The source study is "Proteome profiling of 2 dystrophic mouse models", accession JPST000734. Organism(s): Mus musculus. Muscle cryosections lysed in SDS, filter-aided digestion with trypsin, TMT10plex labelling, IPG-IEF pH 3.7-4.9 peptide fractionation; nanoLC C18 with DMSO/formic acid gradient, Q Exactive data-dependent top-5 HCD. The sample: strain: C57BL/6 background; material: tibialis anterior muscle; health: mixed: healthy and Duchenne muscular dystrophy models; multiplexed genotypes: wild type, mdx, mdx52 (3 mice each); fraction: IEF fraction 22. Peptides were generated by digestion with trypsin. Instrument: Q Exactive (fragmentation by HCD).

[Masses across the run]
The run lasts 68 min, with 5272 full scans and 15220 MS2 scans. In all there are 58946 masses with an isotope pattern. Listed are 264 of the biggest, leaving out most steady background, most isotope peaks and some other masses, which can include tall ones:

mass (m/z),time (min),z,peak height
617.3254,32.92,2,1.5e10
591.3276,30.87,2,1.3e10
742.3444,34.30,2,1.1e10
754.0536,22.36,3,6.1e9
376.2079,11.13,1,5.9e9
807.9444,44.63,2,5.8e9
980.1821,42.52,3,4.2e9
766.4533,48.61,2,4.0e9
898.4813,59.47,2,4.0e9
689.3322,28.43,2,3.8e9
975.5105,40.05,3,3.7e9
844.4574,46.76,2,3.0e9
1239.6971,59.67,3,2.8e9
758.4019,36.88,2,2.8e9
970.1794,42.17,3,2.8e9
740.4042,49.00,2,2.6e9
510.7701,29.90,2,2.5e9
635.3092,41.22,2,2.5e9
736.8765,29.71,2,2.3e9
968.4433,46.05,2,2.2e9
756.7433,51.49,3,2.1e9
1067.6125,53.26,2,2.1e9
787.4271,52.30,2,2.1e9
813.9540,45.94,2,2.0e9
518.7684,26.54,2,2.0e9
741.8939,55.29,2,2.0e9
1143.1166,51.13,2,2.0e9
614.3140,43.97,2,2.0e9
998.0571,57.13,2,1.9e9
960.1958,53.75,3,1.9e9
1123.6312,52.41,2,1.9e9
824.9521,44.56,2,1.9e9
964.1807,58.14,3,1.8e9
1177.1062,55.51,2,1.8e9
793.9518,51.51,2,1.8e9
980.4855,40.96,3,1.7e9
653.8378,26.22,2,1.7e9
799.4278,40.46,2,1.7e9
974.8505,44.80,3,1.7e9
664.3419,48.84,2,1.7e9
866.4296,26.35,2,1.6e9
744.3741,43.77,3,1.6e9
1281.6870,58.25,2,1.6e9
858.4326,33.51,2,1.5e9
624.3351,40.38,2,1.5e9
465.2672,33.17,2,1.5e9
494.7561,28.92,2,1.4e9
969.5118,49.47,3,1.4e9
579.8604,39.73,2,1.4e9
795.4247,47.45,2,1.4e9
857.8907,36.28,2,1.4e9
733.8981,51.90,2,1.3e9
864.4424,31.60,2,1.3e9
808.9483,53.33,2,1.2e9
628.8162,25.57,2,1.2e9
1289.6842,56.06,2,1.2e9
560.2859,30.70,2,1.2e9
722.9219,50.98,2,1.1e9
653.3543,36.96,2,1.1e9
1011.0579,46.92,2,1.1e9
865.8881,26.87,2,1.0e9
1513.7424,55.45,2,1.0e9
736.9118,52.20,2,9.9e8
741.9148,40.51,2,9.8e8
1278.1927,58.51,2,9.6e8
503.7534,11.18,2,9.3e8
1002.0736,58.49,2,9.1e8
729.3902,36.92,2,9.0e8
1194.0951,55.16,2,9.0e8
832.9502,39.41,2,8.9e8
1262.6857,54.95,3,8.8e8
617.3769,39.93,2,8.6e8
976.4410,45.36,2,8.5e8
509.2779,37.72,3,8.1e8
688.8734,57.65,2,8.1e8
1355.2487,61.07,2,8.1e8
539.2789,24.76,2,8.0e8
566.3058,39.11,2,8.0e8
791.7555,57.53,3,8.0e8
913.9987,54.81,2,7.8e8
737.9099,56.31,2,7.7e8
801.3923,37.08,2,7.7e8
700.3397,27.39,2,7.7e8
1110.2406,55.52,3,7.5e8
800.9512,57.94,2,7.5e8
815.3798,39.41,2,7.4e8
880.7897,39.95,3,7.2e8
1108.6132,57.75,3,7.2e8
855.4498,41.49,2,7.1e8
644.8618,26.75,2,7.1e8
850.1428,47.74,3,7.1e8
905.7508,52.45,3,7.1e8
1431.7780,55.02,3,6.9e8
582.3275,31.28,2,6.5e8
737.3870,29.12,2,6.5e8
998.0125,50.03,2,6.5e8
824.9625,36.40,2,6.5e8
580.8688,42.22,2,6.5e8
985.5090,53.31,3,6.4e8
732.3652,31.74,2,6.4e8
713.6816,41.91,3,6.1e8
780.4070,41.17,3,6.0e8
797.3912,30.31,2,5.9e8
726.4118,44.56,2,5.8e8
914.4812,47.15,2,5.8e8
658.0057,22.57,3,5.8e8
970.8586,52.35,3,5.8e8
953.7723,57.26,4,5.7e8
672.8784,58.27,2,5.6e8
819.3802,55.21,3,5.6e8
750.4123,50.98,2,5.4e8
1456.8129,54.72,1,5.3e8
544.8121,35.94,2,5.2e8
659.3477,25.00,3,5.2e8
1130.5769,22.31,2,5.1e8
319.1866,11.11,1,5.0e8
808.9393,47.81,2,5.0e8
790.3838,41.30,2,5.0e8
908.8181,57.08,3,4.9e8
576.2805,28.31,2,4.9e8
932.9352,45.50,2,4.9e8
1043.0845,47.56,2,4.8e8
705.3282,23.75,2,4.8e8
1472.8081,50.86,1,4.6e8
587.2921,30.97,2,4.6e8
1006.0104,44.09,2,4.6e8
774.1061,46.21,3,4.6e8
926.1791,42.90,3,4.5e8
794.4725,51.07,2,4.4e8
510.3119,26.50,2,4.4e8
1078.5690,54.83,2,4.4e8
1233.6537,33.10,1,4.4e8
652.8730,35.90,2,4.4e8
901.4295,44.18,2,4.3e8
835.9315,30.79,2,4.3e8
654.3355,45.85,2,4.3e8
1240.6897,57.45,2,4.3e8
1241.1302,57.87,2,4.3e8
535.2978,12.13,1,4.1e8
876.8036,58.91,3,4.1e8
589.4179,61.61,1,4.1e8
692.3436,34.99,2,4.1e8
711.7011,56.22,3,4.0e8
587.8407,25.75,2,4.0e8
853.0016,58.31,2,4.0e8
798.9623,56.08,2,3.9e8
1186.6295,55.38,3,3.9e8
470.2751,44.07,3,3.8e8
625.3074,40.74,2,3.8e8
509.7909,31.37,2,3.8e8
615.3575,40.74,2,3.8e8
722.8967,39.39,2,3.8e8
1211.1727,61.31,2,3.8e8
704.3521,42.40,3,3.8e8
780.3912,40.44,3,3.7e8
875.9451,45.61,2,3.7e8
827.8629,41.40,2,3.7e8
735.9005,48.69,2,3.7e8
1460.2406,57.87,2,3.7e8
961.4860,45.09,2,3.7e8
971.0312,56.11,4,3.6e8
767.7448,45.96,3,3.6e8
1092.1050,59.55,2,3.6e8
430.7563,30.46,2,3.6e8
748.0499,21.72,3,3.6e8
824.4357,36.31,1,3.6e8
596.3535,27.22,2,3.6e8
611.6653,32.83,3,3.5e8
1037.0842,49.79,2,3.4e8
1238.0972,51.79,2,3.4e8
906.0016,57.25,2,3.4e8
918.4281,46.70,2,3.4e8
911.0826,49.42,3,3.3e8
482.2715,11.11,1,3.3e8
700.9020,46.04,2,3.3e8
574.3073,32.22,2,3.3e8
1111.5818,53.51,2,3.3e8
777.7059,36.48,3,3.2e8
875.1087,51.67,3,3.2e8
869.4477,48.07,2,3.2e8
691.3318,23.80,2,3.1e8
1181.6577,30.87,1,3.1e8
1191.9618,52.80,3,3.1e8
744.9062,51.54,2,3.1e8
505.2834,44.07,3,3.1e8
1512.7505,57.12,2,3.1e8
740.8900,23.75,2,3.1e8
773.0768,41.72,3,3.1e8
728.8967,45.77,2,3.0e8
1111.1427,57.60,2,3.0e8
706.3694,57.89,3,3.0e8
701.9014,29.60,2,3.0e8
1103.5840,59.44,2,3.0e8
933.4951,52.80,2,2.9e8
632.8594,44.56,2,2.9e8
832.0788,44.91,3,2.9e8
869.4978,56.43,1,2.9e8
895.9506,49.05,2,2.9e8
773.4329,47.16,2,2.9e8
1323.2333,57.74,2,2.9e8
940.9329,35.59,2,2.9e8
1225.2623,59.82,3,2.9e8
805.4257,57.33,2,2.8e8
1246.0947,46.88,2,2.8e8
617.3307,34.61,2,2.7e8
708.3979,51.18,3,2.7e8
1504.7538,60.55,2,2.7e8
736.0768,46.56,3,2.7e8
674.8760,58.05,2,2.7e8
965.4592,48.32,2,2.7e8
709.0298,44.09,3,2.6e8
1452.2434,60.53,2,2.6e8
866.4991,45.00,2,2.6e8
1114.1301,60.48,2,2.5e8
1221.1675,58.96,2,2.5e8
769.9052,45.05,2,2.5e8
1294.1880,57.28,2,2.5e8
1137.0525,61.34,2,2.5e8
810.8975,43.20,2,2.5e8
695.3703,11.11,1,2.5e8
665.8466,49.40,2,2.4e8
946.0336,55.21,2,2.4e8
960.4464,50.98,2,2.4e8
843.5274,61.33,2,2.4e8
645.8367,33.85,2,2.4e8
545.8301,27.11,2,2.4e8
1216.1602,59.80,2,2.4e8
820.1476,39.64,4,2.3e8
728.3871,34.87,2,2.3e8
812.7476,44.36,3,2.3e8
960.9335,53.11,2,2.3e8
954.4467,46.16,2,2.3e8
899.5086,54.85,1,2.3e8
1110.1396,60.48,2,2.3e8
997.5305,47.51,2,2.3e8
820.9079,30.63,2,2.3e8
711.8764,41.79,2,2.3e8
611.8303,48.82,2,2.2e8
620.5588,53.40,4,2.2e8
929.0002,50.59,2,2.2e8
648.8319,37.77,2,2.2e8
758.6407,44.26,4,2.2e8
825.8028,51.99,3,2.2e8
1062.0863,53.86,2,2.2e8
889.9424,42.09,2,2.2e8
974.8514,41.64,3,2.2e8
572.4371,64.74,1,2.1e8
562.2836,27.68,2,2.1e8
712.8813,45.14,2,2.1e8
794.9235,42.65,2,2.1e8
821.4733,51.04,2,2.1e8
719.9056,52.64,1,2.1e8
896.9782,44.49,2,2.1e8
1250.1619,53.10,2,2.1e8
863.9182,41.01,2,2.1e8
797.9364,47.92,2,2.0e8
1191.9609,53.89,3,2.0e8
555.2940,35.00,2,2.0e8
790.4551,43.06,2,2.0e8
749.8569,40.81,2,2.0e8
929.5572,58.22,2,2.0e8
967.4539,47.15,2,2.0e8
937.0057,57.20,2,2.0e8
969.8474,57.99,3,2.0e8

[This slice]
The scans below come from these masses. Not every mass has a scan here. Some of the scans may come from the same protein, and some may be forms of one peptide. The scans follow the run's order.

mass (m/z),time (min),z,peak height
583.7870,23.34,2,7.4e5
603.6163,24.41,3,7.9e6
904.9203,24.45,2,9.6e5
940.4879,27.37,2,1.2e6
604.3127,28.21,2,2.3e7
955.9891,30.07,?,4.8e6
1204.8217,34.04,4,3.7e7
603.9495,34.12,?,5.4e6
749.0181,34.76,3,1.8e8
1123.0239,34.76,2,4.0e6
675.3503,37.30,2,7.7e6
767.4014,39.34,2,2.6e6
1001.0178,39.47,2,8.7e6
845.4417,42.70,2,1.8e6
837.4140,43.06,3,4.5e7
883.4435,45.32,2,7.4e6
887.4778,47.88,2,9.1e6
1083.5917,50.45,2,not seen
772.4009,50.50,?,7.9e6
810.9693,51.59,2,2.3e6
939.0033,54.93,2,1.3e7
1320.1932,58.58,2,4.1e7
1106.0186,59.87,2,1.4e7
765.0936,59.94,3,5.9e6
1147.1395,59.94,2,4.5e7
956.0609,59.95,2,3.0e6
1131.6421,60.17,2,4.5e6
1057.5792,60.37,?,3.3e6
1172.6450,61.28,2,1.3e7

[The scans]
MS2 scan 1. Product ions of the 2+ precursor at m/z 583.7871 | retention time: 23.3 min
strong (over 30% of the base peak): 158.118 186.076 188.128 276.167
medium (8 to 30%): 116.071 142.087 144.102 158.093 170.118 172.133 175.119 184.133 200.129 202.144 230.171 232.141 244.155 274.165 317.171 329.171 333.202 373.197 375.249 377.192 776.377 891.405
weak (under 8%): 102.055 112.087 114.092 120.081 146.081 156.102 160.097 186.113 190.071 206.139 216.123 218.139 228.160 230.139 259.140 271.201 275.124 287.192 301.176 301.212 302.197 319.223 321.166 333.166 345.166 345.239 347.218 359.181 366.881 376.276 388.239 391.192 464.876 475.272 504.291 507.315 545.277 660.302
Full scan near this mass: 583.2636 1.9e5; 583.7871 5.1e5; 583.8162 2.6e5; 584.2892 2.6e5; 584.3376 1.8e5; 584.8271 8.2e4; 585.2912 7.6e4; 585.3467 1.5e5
Peptide call: [TMT6plex]-GTSWDDTR 99%
From: DnaJ homolog subfamily C member 30, mitochondrial (Dnajc30, P59041)
Interpreted peaks:
mz,ion
112.087,imm R-17
158.093,y1-17
175.119,y1
230.171,intact tag
259.140,y2-17
276.167,y2
287.192,b1
388.239,b2
391.192,y3
475.272,b3
776.377,b5
891.405,b6

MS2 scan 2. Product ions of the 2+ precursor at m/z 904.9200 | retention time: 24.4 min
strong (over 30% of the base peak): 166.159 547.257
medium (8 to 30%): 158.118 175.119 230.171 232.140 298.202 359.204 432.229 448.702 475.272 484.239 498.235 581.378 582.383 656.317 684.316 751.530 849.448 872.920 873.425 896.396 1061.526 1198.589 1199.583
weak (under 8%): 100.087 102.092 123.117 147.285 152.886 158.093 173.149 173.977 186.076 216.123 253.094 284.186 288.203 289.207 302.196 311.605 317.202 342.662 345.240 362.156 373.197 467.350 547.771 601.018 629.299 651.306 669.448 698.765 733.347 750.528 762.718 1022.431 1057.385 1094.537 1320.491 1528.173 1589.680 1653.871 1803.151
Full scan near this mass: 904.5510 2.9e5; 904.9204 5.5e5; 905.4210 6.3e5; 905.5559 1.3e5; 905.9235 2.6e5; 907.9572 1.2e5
Peptide call: [TMT6plex]-SDDHPDVVYETM[Oxidation]R 99%
From: DCC-interacting protein 13-alpha (Appl1, Q8K3H0)
Interpreted peaks:
mz,ion
158.093,y1-17
175.119,y1
230.171,intact tag
289.207,a1
317.202,b1
359.204,y3-64
432.229,b2
448.702,b6^2
498.235,b7^2
547.257,b3
547.771,b8^2
629.299,b9^2
651.306,y5-64
656.317,a4
684.316,b4
849.448,y7-64
872.920,precursor-64^2
873.425,precursor-64^2 isotope
896.396,b6
1061.526,y9-64
1094.537,b8
1198.589,y10-64
1199.583,y10-64 isotope

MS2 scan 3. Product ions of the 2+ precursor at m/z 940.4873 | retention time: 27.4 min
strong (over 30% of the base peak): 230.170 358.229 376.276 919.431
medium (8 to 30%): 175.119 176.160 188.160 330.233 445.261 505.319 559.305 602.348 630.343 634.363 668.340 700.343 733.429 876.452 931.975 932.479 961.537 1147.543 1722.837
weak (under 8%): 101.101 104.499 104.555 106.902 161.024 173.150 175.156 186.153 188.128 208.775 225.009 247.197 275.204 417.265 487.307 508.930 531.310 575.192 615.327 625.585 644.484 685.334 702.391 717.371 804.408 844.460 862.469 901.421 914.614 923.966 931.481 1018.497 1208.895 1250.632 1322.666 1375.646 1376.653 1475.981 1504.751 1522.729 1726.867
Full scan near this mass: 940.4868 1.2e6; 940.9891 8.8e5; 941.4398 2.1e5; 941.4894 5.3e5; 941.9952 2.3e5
Peptide call: [TMT6plex]-QSNASSDVEVEEK[TMT6plex] 99%
From: PC4 and SFRS1-interacting protein (Psip1, Q99JF8)
Interpreted peaks:
mz,ion
230.170,intact tag
330.233,a1
358.229,b1
376.276,y1
417.265,a2
445.261,b2
487.307,y2-18
505.319,y2
531.310,a3
559.305,b3
602.348,a4
630.343,b4
634.363,y3
700.343,b5-17
717.371,b5
733.429,y4
804.408,b6
844.460,y5-18
862.469,y5
901.421,b7-18
919.431,b7
931.481,precursor-18^2
931.975,precursor-17^2
932.479,precursor-17^2 isotope
961.537,y6
1018.497,b8
1147.543,b9
1250.632,y9
1375.646,b11
1376.653,b11 isotope
1504.751,y12-18
1522.729,y12

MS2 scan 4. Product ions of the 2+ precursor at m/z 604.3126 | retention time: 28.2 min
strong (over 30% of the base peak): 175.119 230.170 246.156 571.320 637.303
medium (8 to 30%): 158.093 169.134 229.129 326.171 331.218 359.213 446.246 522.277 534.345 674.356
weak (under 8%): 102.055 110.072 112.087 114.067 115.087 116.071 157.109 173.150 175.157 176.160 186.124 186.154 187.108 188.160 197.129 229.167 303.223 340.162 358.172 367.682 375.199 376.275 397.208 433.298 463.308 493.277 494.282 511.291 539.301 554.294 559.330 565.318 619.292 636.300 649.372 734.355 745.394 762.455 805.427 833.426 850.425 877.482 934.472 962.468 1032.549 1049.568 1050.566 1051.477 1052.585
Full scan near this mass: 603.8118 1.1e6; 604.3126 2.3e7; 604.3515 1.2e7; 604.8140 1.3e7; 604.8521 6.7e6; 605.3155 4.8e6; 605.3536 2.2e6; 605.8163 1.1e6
Peptide call: [TMT6plex]-EYDPVEAR 99%
From: Microtubule-associated protein RP/EB family member 2 (Mapre2, Q8R001)
Interpreted peaks:
mz,ion
102.055,imm E
112.087,imm R-17
157.109,y1-18
158.093,y1-17
169.134,PV-28 internal
175.119,y1
197.129,PV internal
229.129,y2-17
230.170,intact tag
246.156,y2
326.171,PVE internal
331.218,a1
358.172,y3-17
359.213,b1
375.199,y3
397.208,PVEA internal
494.282,a2
522.277,b2
554.294,y5-17
571.320,y5
619.292,b3-18
637.303,b3
734.355,b4
805.427,a5
833.426,b5
934.472,a6
962.468,b6

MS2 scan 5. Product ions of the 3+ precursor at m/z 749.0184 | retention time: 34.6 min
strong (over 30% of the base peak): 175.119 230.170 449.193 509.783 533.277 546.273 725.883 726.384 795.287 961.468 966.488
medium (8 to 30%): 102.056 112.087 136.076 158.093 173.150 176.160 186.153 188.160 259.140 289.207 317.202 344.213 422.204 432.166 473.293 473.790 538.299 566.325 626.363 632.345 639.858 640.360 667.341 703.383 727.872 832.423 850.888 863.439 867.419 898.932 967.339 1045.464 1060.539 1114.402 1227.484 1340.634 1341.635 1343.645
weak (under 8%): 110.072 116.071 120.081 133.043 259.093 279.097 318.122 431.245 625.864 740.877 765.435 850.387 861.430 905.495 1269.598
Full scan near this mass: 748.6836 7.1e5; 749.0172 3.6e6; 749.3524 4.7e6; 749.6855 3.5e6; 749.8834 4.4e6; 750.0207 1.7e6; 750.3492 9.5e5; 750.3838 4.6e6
Peptide call: [TMT6plex]-NSDK[TMT6plex]DIFGDAC[Carbamidomethyl]DNC[Carbamidomethyl]R 99%
From: Thrombospondin-4 (Thbs4, Q9Z1T2)
Interpreted peaks:
mz,ion
112.087,imm R-17
120.081,imm F
133.043,imm C(cam)
158.093,y1-17
175.119,y1
230.170,intact tag
318.122,y2-17
344.213,b1
431.245,b2
432.166,y3-17
449.193,y3
473.293,DK[TMT6plex] internal
509.783,b5^2
546.273,b3
566.325,b6^2
639.858,b7^2
640.360,b7^2 isotope
725.883,b9^2
726.384,b9^2 isotope
795.287,y6
850.387,y12^2
850.888,y12^2 isotope
898.932,b12^2
967.339,y8
1114.402,y9
1227.484,y10
Likely also present: [TMT6plex]-STDVAEEVYTR, 2+, precursor 749.88. Ions: b3 533.277, y4 538.299, b4 632.345, y5 667.341, b5 703.383, b6 832.423, y7 867.419, b7 961.468, y8 966.488, b8 1060.539

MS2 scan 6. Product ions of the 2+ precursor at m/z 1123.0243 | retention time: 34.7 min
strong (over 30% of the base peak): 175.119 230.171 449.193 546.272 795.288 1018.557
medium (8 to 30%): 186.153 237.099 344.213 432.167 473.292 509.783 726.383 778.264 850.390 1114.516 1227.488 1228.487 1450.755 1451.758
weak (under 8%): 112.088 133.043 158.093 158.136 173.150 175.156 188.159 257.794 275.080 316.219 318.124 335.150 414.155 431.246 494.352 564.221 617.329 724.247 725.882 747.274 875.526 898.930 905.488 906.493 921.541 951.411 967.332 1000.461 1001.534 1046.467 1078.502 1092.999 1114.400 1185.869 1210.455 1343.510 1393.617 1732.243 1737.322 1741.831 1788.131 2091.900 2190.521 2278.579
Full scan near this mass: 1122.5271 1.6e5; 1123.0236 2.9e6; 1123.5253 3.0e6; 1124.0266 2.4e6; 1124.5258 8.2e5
The same neutral mass as scan 5, at another charge and at about the same time. The peaks in common include scan 5's b12^2, y1, y3, y6, y8, y9, y10 and y12^2.
Peptide call: [TMT6plex]-NSDK[TMT6plex]DIFGDAC[Carbamidomethyl]DNC[Carbamidomethyl]R 99%
From: Thrombospondin-4 (Thbs4, Q9Z1T2)
Interpreted peaks:
mz,ion
112.088,imm R-17
133.043,imm C(cam)
158.093,y1-17
175.119,y1
230.171,intact tag
275.080,NC[Carbamidomethyl] internal
316.219,a1
318.124,y2-17
335.150,y2
344.213,b1
431.246,b2
432.167,y3-17
449.193,y3
473.292,DK[TMT6plex] internal
546.272,b3
564.221,y4
724.247,y5
725.882,b9^2
778.264,y6-17
795.288,y6
850.390,y12^2
898.930,b12^2
967.332,y8
1001.534,b5-17
1018.557,b5
1114.400,y9
1114.516,precursor-17^2
1210.455,y10-17
1227.488,y10
1228.487,y10 isotope
1450.755,b9
1451.758,b9 isotope

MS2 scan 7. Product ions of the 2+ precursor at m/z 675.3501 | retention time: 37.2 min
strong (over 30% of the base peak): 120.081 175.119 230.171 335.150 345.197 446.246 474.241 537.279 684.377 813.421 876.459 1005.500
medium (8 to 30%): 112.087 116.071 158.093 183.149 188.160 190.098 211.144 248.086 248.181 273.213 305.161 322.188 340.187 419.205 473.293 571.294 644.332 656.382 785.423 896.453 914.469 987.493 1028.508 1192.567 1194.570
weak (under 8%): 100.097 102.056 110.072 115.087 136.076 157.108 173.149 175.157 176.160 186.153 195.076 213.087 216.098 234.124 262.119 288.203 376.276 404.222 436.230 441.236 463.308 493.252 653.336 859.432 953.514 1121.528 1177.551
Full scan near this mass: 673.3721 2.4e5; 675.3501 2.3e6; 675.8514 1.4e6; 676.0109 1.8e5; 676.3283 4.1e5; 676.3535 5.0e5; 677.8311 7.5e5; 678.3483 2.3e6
Peptide call: [TMT6plex]-DEPLETNFR 99%
From: LIM and calponin homology domains 1 (Limch1, A0A571BG24)
Interpreted peaks:
mz,ion
102.056,imm E
112.087,imm R-17
120.081,imm F
157.108,y1-18
158.093,y1-17
175.119,y1
183.149,PL-28 internal
211.144,PL internal
216.098,TN internal
230.171,intact tag
234.124,NF-28 internal
262.119,NF internal
305.161,y2-17
322.188,y2
340.187,EPL internal
345.197,b1
419.205,y3-17
436.230,y3
441.236,PLET internal
446.246,a2
474.241,b2
537.279,y4
571.294,b3
656.382,a4
684.377,b4
785.423,a5
813.421,b5
859.432,y7-17
876.459,y7
896.453,b6-18
914.469,b6
987.493,y8-18
1005.500,y8
1028.508,b7

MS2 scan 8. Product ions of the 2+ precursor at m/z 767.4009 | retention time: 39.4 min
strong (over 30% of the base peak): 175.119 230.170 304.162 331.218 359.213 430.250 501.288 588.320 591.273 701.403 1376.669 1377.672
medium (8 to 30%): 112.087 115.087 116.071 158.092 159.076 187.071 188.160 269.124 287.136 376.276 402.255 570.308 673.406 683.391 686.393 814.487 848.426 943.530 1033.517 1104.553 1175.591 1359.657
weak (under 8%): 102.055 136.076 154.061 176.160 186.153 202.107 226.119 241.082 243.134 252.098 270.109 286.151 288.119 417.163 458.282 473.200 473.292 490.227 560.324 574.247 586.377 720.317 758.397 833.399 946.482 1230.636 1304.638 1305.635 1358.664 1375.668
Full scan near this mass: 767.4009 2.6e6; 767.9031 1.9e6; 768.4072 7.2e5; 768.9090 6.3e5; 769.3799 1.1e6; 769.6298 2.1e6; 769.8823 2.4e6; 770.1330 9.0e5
Peptide call: [TMT6plex]-EAASLLETGEER 99%
From: Menin (Men1, O88559)
Interpreted peaks:
mz,ion
102.055,imm E
112.087,imm R-17
158.092,y1-17
159.076,AS internal
175.119,y1
187.071,GE internal
230.170,intact tag
243.134,LE internal
270.109,ETG-18 internal
286.151,y2-18
287.136,y2-17
288.119,ETG internal
304.162,y2
331.218,a1
359.213,b1
402.255,a2
417.163,ETGE internal
430.250,b2
473.200,y4-17
473.292,a3
490.227,y4
501.288,b3
560.324,a4
570.308,b4-18
574.247,y5-17
588.320,b4
591.273,y5
673.406,a5
683.391,b5-18
701.403,b5
720.317,y6
758.397,precursor-18^2
814.487,b6
833.399,y7
943.530,b7
946.482,y8
1033.517,y9
1104.553,y10
1175.591,y11
1230.636,b10

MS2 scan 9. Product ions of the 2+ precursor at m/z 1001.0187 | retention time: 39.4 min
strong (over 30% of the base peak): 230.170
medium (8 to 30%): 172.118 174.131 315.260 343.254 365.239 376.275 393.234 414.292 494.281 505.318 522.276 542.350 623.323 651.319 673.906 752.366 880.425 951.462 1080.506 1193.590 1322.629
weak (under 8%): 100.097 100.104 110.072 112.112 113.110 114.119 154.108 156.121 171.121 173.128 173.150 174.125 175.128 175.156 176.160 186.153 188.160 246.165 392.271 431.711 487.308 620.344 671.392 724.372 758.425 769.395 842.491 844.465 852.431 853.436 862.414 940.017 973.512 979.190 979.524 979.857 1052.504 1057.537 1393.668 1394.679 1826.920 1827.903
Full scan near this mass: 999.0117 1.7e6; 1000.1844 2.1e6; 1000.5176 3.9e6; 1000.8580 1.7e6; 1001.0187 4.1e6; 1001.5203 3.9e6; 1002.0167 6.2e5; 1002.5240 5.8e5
Peptide call: [TMT6plex]-YLC[Carbamidomethyl]RVEEM[Dioxidation]RQSLR 30%
From: NADH dehydrogenase [ubiquinone] iron-sulfur protein 2, mitochondrial (Ndufs2, Q91WD5), if the peptide is right
Interpreted peaks:
mz,ion
230.170,intact tag
365.239,a1
393.234,b1
951.462,y7
1080.506,y8
1826.920,b12

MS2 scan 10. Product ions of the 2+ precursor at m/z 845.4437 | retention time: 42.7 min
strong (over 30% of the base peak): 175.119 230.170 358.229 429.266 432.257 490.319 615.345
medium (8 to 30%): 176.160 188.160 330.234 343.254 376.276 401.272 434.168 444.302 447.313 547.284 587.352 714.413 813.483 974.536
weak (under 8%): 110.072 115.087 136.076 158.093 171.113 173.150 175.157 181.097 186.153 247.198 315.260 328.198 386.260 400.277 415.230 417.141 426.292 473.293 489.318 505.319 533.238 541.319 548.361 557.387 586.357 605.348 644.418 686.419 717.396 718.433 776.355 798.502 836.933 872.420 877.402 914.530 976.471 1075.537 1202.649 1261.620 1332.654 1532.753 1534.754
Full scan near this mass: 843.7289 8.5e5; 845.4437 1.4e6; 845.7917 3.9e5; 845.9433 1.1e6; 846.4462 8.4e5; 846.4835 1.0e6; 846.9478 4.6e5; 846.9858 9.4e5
Peptide call: [TMT6plex]-QAWVVTGGDDSGIR 99%
From: tRNA (34-2'-O)-methyltransferase regulator WDR6 (Wdr6, Q99ME2)
Interpreted peaks:
mz,ion
158.093,y1-17
171.113,GI internal
175.119,y1
230.170,intact tag
328.198,y3-17
330.234,a1
358.229,b1
401.272,a2
415.230,y4-17
429.266,b2
432.257,y4
547.284,y5
587.352,a3
615.345,b3
686.419,a4
714.413,b4
776.355,y8
813.483,b5
836.933,precursor-17^2
877.402,y9
914.530,b6
976.471,y10
1075.537,y11
1261.620,y12
1332.654,y13

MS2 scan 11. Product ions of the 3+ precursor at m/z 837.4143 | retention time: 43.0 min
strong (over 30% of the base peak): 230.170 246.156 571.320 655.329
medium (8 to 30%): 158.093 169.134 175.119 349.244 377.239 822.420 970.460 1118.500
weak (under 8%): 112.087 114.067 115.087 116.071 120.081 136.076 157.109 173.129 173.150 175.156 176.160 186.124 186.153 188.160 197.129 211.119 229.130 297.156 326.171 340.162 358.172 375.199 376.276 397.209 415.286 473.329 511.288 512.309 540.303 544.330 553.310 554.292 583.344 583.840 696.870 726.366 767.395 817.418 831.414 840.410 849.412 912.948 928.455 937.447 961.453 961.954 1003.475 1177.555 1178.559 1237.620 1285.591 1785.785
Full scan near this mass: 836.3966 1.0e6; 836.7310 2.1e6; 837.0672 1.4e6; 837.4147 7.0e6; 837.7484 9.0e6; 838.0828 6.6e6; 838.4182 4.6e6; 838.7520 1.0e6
Compared with scan 4, this peptide measures about 1302.61 Da heavier. Shared peaks include scan 4's y1, y2, y3 and y5.
Peptide call: [TMT6plex]-FYDANYDGK[TMT6plex]EYDPVEAR 99%
From: Microtubule-associated protein RP/EB family member 2 (Mapre2, Q8R001)
Interpreted peaks:
mz,ion
112.087,imm R-17
120.081,imm F
136.076,imm Y
157.109,y1-18
158.093,y1-17
169.134,PV-28 internal
175.119,y1
197.129,PV internal
229.130,y2-17
230.170,intact tag
246.156,y2
326.171,PVE internal
349.244,a1
358.172,y3-17
375.199,y3
377.239,b1
397.209,PVEA internal
415.286,GK[TMT6plex] internal
512.309,a2
540.303,b2
544.330,GK[TMT6plex]E internal
553.310,y5-18
554.292,y5-17
571.320,y5
655.329,b3
696.870,y10^2
726.366,b4
831.414,b10^2
840.410,b5
849.412,y7
912.948,b11^2
928.455,y14^2
961.453,b12-18^2
961.954,b12-17^2
970.460,b12^2
1003.475,b6
1118.500,b7

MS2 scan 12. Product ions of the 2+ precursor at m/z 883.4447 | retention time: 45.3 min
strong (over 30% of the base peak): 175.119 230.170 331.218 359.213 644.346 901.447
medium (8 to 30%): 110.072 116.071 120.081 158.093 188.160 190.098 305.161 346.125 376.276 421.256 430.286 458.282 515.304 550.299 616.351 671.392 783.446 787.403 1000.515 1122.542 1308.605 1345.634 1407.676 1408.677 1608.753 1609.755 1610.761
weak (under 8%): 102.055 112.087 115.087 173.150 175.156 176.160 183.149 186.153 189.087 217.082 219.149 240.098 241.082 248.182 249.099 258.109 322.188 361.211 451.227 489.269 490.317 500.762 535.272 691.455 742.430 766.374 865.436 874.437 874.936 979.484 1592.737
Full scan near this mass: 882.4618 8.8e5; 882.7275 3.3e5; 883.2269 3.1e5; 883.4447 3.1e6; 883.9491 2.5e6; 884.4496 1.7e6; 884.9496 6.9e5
Peptide call: [TMT6plex]-EVGEE[Methyl]NVSEEVFR 90%
From: Histidine-rich calcium-binding protein (Hrc, Q9WVE4)
Interpreted peaks:
mz,ion
102.055,imm E
112.087,imm R-17
120.081,imm F
158.093,y1-17
175.119,y1
189.087,SE-28 internal
217.082,SE internal
230.170,intact tag
240.098,E[Methyl]N-18 internal
258.109,E[Methyl]N internal
305.161,y2-17
322.188,y2
331.218,a1
346.125,SEE internal
359.213,b1
421.256,y3
430.286,a2
458.282,b2
515.304,b3
550.299,y4
616.351,a4
644.346,b4
766.374,y6
787.403,b5
865.436,y7
874.437,precursor-18^2
874.936,precursor-17^2
901.447,b6
979.484,y8
1000.515,b7
1122.542,y9
1308.605,y11
1345.634,b10
1407.676,y12
1408.677,y12 isotope

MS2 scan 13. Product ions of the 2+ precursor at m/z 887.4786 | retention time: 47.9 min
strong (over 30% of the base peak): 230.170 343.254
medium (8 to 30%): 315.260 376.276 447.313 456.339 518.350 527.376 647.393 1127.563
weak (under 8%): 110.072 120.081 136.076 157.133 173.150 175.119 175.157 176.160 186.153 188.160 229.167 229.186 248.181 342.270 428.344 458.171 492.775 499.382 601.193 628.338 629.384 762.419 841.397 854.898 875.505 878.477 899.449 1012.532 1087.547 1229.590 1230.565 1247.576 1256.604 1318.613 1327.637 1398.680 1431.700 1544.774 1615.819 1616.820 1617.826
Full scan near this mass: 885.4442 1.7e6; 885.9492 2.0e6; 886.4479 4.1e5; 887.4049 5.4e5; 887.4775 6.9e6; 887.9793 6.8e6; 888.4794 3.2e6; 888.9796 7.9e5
Peptide call: [TMT6plex]-ILAC[Carbamidomethyl]D[Dehydrated]DLDEAAK[TMT6plex] 45%; or [TMT6plex]-ILAC[Carbamidomethyl]DD[Dehydrated]LDEAAK[TMT6plex] 45%
Too few site-determining ions to place the modification firmly.
From: Succinate--CoA ligase [ADP-forming] subunit beta, mitochondrial (Sucla2, Q9Z2I9)
Interpreted peaks under the best match:
mz,ion
230.170,intact tag
315.260,a1
343.254,b1
376.276,y1
428.344,a2
447.313,y2
456.339,b2
499.382,a3
518.350,y3
527.376,b3
629.384,y4-18
647.393,y4
762.419,y5
875.505,y6
878.477,precursor-18^2
899.449,b6
1012.532,b7
1087.547,y8
1127.563,b8
1247.576,y9
1256.604,b9
1318.613,y10
1327.637,b10
1398.680,b11
1431.700,y11

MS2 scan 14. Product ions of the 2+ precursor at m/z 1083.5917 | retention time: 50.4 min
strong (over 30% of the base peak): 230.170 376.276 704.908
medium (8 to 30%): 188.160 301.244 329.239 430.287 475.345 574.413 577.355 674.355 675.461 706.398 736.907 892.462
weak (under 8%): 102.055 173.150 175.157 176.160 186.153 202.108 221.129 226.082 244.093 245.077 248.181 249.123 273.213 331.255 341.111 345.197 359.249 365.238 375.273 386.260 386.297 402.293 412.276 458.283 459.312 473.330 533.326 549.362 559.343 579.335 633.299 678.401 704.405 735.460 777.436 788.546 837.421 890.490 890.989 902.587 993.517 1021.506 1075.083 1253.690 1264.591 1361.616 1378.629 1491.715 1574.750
Peptide call: [TMT6plex]-VTFEADENENITVVK[TMT6plex] 99%
From: MICOS complex subunit Mic19 (Chchd3, Q9CRB9)
Interpreted peaks:
mz,ion
102.055,imm E
221.129,TF-28 internal
226.082,EN-18 internal
230.170,intact tag
244.093,EN internal
245.077,DE internal
249.123,TF internal
301.244,a1
329.239,b1
359.249,y1-17
376.276,y1
402.293,a2
412.276,b2-18
430.287,b2
475.345,y2
549.362,a3
559.343,b3-18
574.413,y3
577.355,b3
675.461,y4
678.401,a4
706.398,b4
777.436,b5
788.546,y5
892.462,b6
902.587,y6
993.517,a7
1021.506,b7
1075.083,precursor-17^2
1264.591,b9
1361.616,b10-17
1378.629,b10
1491.715,b11
1574.750,b12-18

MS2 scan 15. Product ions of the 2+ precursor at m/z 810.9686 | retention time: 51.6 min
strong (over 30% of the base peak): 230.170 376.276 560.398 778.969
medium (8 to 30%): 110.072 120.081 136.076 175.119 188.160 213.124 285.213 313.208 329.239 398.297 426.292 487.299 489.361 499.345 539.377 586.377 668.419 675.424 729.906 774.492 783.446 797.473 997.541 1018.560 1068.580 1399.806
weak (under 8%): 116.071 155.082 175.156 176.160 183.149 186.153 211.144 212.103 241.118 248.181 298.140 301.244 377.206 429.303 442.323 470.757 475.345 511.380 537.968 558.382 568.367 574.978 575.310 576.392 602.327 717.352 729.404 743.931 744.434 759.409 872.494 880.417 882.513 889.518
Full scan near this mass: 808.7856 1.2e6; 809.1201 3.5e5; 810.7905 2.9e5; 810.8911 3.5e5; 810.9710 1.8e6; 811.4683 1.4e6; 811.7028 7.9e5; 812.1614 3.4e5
Peptide call: [TMT6plex]-M[Oxidation]LIEDVDALK[TMT6plex] 99%
From: RNA-binding protein 27 (Rbm27, Q5SFM8)
Interpreted peaks:
mz,ion
230.170,intact tag
376.276,y1
377.206,b1
426.292,b2-64
489.361,y2
539.377,b3-64
560.398,y3
668.419,b4-64
675.424,y4
774.492,y5
778.969,precursor-64^2
783.446,b5-64
872.494,y6-17
882.513,b6-64
889.518,y6
997.541,b7-64
1018.560,y7
1068.580,b8-64

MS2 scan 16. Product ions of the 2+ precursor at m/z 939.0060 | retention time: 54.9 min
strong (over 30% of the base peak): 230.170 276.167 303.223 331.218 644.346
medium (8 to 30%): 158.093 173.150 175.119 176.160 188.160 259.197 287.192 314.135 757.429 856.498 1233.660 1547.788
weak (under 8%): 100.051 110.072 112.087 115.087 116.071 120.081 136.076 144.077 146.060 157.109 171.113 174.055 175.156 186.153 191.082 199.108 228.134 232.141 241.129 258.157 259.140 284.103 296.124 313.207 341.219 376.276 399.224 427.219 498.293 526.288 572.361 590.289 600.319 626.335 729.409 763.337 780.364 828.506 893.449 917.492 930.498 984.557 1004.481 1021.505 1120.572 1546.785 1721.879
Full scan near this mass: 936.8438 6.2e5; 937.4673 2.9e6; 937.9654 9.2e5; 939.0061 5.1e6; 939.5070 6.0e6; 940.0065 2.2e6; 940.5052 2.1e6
Peptide call: [TMT6plex]-TPTDLVQLW[Trp->Kynurenin]QADTR 90%
From: Ankyrin repeat domain-containing protein 2 (Ankrd2, Q9WV06)
Interpreted peaks:
mz,ion
112.087,imm R-17
157.109,y1-18
158.093,y1-17
171.113,PT-28 internal
175.119,y1
199.108,PT internal
228.134,VQ internal
230.170,intact tag
258.157,y2-18
259.140,y2-17
276.167,y2
296.124,PTD-18 internal
303.223,a1
314.135,PTD internal
331.218,b1
341.219,LVQ internal
427.219,PTDL internal
526.288,PTDLV internal
590.289,y5
626.335,b4-18
644.346,b4
757.429,b5
763.337,y6-17
780.364,y6
828.506,a6
856.498,b6
893.449,y7
930.498,precursor-17^2
984.557,b7
1004.481,y8-17
1021.505,y8
1120.572,y9
1233.660,y10
1546.785,y13
1547.788,y13 isotope

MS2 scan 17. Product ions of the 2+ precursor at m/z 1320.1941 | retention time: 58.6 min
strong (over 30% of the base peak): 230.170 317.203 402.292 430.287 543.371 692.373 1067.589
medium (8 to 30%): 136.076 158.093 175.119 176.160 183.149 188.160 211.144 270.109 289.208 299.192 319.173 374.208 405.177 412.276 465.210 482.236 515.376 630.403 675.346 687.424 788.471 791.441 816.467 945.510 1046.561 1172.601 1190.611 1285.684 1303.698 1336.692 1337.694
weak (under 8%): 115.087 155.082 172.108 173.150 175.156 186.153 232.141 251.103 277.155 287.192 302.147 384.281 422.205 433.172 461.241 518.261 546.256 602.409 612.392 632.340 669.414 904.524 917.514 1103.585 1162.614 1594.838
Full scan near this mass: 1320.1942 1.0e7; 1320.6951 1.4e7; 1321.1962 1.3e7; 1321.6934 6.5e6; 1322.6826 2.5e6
Peptide call: [TMT6plex]-SLLSGEETGSLPGN[Deamidated]YLVPIYSGR 98%
From: Myomesin-1 (Myom1, Q62234)
Interpreted peaks:
mz,ion
136.076,imm Y
155.082,PG internal
158.093,y1-17
175.119,y1
183.149,LP-28 internal
211.144,LP internal
230.170,intact tag
232.141,y2
251.103,YS internal
270.109,PGN[Deamidated] internal
277.155,YL internal
289.208,a1
302.147,y3-17
317.203,b1
319.173,y3
374.208,PIY internal
402.292,a2
412.276,b2-18
430.287,b2
433.172,PGN[Deamidated]Y internal
461.241,PIYS internal
465.210,y4-17
482.236,y4
515.376,a3
518.261,PIYSG internal
543.371,b3
546.256,PGN[Deamidated]YL internal
602.409,a4
612.392,b4-18
630.403,b4
669.414,b5-18
675.346,y6-17
687.424,b5
692.373,y6
788.471,a6
791.441,y7
816.467,b6
904.524,y8
917.514,a7
945.510,b7
1046.561,b8
1067.589,y9
1103.585,b9
1162.614,a10
1172.601,b10-18
1190.611,b10
1285.684,b11-18
1303.698,b11
1336.692,y12
1337.694,y12 isotope

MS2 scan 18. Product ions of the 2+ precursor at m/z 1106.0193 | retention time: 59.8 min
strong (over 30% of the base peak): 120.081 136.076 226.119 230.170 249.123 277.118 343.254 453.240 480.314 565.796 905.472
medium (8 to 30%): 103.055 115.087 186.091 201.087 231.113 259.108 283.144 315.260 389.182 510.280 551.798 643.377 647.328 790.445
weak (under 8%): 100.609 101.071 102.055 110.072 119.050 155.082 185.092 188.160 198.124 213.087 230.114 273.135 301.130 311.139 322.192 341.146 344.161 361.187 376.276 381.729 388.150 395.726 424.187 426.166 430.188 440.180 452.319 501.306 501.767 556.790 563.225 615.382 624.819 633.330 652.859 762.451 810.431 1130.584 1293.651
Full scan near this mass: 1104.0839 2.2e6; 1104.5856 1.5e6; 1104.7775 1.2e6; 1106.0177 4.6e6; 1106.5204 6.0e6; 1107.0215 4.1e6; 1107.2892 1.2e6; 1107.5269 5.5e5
Peptide call: [TMT6plex]-IHYFDPQYFEFEFEA 99%
From: Eukaryotic translation initiation factor 3 subunit I (Eif3i, Q9QZD9)
Interpreted peaks:
mz,ion
101.071,imm Q
102.055,imm E
110.072,imm H
120.081,imm F
136.076,imm Y
185.092,DP-28 internal
198.124,PQ-28 internal
201.087,y2-18
213.087,DP internal
226.119,PQ internal
230.170,intact tag
249.123,FE-28 internal
259.108,FE-18 internal
273.135,HY-28 internal
277.118,FE internal
283.144,YF-28 internal
301.130,HY internal
311.139,YF internal
315.260,a1
341.146,DPQ internal
343.254,b1
389.182,PQY internal
424.187,FEF internal
426.166,YFD internal
440.180,YFE internal
452.319,a2
480.314,b2
556.790,b7-18^2
563.225,HYFD internal
565.796,b7^2
615.382,a3
643.377,b3
647.328,b8^2
762.451,a4
790.445,b4
905.472,b5
1130.584,b7
1293.651,b8

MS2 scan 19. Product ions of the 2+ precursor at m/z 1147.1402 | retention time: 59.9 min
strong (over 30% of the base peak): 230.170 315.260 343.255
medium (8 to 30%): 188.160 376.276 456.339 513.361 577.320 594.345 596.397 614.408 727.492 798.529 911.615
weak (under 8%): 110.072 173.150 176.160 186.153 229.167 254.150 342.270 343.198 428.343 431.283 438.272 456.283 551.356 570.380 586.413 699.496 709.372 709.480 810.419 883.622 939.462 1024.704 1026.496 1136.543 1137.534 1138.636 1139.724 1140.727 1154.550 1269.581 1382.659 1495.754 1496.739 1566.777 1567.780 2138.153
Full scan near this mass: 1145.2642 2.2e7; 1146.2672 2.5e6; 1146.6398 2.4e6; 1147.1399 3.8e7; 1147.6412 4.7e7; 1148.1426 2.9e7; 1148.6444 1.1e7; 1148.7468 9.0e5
Peptide call: [TMT6plex]-ILGTLALIDQSETDW[Dioxidation]K[TMT6plex] 90%
From: Inorganic pyrophosphatase 2, mitochondrial (Ppa2, Q91VM9)
Interpreted peaks:
mz,ion
230.170,intact tag
315.260,a1
343.198,GTLA internal
343.255,b1
376.276,y1
428.343,a2
456.339,b2
513.361,b3
577.320,y2-17
586.413,a4
594.345,y2
596.397,b4-18
614.408,b4
699.496,a5
709.372,y3
709.480,b5-18
727.492,b5
798.529,b6
810.419,y4
883.622,a7
911.615,b7
939.462,y5
1024.704,b8
1026.496,y6
1136.543,y7-18
1137.534,y7-17
1138.636,precursor-17^2
1139.724,b9
1140.727,b9 isotope
1154.550,y7
1269.581,y8
1382.659,y9
1495.754,y10
1566.777,y11
1567.780,y11 isotope

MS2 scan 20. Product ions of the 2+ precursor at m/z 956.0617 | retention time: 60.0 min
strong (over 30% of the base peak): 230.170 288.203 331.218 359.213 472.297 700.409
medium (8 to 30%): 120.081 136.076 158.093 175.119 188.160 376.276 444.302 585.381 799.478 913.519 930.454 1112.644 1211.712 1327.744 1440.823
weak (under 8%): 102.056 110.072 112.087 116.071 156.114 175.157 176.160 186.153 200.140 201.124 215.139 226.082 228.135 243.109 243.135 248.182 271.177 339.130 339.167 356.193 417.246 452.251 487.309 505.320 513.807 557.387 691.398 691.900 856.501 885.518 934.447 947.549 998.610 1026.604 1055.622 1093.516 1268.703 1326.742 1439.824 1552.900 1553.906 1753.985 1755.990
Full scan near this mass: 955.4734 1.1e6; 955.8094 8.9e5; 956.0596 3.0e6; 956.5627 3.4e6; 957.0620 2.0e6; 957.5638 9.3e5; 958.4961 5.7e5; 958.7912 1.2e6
Peptide call: [TMT6plex]-EIIDVGGIQNLIELR 99%
From: Ankyrin repeat domain-containing protein 2 (Ankrd2, Q9WV06)
Interpreted peaks:
mz,ion
102.056,imm E
112.087,imm R-17
158.093,y1-17
175.119,y1
200.140,NL-28 internal
215.139,IE-28 internal
228.135,NL internal
230.170,intact tag
243.109,QN internal
243.135,IE internal
271.177,y2-17
288.203,y2
331.218,a1
356.193,IQN internal
359.213,b1
417.246,y3
444.302,a2
472.297,b2
557.387,a3
585.381,b3
700.409,b4
799.478,b5
856.501,b6
885.518,y7
913.519,b7
947.549,precursor-17^2
998.610,a8
1026.604,b8
1055.622,y9
1112.644,y10
1211.712,y11
1268.703,b10
1326.742,y12
1327.744,y12 isotope
1439.824,y13
1440.823,y13 isotope
1552.900,y14
1553.906,y14 isotope

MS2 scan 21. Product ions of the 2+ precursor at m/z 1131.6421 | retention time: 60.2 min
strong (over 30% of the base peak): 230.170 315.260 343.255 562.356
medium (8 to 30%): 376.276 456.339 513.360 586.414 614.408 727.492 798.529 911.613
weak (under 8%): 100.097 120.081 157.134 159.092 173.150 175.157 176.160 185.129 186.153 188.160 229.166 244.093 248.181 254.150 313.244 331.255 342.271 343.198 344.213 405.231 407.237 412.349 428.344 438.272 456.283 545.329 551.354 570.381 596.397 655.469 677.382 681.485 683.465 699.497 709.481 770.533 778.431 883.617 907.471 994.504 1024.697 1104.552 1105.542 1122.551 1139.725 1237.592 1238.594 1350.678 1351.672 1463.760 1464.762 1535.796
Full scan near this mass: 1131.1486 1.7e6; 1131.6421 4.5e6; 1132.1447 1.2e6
Peptide call: [TMT6plex]-ILGTLALIDQSETDWK[TMT6plex] as its M+1 isotope 90%
From: Inorganic pyrophosphatase 2, mitochondrial (Ppa2, Q91VM9)
Interpreted peaks:
mz,ion
157.134,LA-28 internal
159.092,imm W
185.129,LA internal
230.170,intact tag
244.093,DQ internal
315.260,a1
343.198,GTLA internal
343.255,b1
376.276,y1
428.344,a2
456.339,b2
513.360,b3
545.329,y2-17
562.356,y2
586.414,a4
596.397,b4-18
614.408,b4
677.382,y3
699.497,a5
709.481,b5-18
727.492,b5
770.533,a6
778.431,y4
798.529,b6
883.617,a7
907.471,y5
911.613,b7
994.504,y6
1024.697,b8
1104.552,y7-18
1105.542,y7-17
1139.725,b9
1237.592,y8
1238.594,y8 isotope
1350.678,y9
1351.672,y9 isotope
1463.760,y10
1464.762,y10 isotope

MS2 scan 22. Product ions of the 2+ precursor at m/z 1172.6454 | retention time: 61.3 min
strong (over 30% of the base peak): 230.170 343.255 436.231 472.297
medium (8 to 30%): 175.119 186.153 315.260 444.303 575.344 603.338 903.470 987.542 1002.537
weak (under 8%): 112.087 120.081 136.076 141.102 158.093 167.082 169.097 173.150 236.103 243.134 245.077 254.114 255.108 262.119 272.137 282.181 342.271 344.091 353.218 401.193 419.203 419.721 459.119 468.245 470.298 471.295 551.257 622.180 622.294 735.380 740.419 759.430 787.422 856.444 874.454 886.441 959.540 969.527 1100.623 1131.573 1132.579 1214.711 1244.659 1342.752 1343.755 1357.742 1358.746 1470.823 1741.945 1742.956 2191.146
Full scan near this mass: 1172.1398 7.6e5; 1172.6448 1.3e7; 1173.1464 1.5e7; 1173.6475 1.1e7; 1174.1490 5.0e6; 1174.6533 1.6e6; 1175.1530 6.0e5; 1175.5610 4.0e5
Peptide call: [TMT6plex]-LEMPSSLLLEVPALADFNR 99%
From: Dystrophin (Dmd, P11531)
Interpreted peaks:
mz,ion
112.087,imm R-17
120.081,imm F
141.102,PA-28 internal
158.093,y1-17
169.097,PA internal
175.119,y1
230.170,intact tag
243.134,LE internal
262.119,FN internal
272.137,y2-17
282.181,PAL internal
315.260,a1
343.255,b1
353.218,PALA internal
419.203,y3-17
436.231,y3
444.303,a2
468.245,PALAD internal
472.297,b2
551.257,y4
575.344,a3
603.338,b3
622.294,y5
735.380,y6
759.430,a5
787.422,b5
856.444,b6-18
874.454,b6
886.441,y8-17
903.470,y8
959.540,a7
969.527,b7-18
987.542,b7
1002.537,y9
1100.623,b8
1131.573,y10
1132.579,y10 isotope
1244.659,y11
1342.752,b10
1343.755,b10 isotope
1357.742,y12
1358.746,y12 isotope
1470.823,y13
1741.945,y16
1742.956,y16 isotope

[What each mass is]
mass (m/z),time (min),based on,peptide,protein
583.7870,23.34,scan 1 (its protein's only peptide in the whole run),[TMT6plex]-GTSWDDTR,Dnajc30 (rests on one peptide)
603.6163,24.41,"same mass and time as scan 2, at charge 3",[TMT6plex]-SDDHPDVVYETM[Oxidation]R,Appl1
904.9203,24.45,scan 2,[TMT6plex]-SDDHPDVVYETM[Oxidation]R,Appl1
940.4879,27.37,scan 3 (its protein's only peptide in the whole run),[TMT6plex]-QSNASSDVEVEEK[TMT6plex],Psip1 (rests on one peptide)
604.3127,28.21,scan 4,[TMT6plex]-EYDPVEAR,Mapre2
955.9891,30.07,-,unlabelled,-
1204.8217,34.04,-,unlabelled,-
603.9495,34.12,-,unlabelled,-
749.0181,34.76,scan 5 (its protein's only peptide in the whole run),[TMT6plex]-NSDK[TMT6plex]DIFGDAC[Carbamidomethyl]DNC[Carbamidomethyl]R,Thbs4 (rests on one peptide)
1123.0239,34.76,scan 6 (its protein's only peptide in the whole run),[TMT6plex]-NSDK[TMT6plex]DIFGDAC[Carbamidomethyl]DNC[Carbamidomethyl]R,Thbs4 (rests on one peptide)
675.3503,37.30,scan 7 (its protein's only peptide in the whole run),[TMT6plex]-DEPLETNFR,Limch1 (rests on one peptide)
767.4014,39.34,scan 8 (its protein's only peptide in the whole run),[TMT6plex]-EAASLLETGEER,Men1 (rests on one peptide)
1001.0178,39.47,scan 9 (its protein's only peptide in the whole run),[TMT6plex]-YLC[Carbamidomethyl]RVEEM[Dioxidation]RQSLR (only a guess),"Ndufs2, if the peptide is right (rests on one peptide)"
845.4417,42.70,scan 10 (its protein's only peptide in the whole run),[TMT6plex]-QAWVVTGGDDSGIR,Wdr6 (rests on one peptide)
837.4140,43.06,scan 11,[TMT6plex]-FYDANYDGK[TMT6plex]EYDPVEAR,Mapre2
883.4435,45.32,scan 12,[TMT6plex]-EVGEE[Methyl]NVSEEVFR,Hrc
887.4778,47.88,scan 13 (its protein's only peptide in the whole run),[TMT6plex]-ILAC[Carbamidomethyl]D[Dehydrated]DLDEAAK[TMT6plex] (site uncertain),Sucla2 (rests on one peptide)
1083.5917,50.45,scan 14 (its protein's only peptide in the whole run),[TMT6plex]-VTFEADENENITVVK[TMT6plex],Chchd3 (rests on one peptide)
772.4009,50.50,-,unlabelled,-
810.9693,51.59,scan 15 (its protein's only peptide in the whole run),[TMT6plex]-M[Oxidation]LIEDVDALK[TMT6plex],Rbm27 (rests on one peptide)
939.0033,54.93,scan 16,[TMT6plex]-TPTDLVQLW[Trp->Kynurenin]QADTR,Ankrd2
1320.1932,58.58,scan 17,[TMT6plex]-SLLSGEETGSLPGN[Deamidated]YLVPIYSGR,Myom1
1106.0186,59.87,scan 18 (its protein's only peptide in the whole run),[TMT6plex]-IHYFDPQYFEFEFEA,Eif3i (rests on one peptide)
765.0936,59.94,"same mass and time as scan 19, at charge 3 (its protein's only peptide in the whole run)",[TMT6plex]-ILGTLALIDQSETDW[Dioxidation]K[TMT6plex],Ppa2 (rests on one peptide)
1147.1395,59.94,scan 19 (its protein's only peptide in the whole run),[TMT6plex]-ILGTLALIDQSETDW[Dioxidation]K[TMT6plex],Ppa2 (rests on one peptide)
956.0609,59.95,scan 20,[TMT6plex]-EIIDVGGIQNLIELR,Ankrd2
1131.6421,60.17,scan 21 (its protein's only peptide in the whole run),[TMT6plex]-ILGTLALIDQSETDWK[TMT6plex] as its M+1 isotope,Ppa2 (rests on one peptide)
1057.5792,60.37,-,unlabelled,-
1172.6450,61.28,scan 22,[TMT6plex]-LEMPSSLLLEVPALADFNR,Dmd

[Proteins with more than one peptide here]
- Scans 4 and 11: 2 peptides of Microtubule-associated protein RP/EB family member 2 (Mapre2, Q8R001). These scans cover residues 156-172 of its 326 residues.
- Scans 16 and 20: 2 peptides of Ankyrin repeat domain-containing protein 2 (Ankrd2, Q9WV06). These scans cover residues 74-88 and 284-297 of its 328 residues.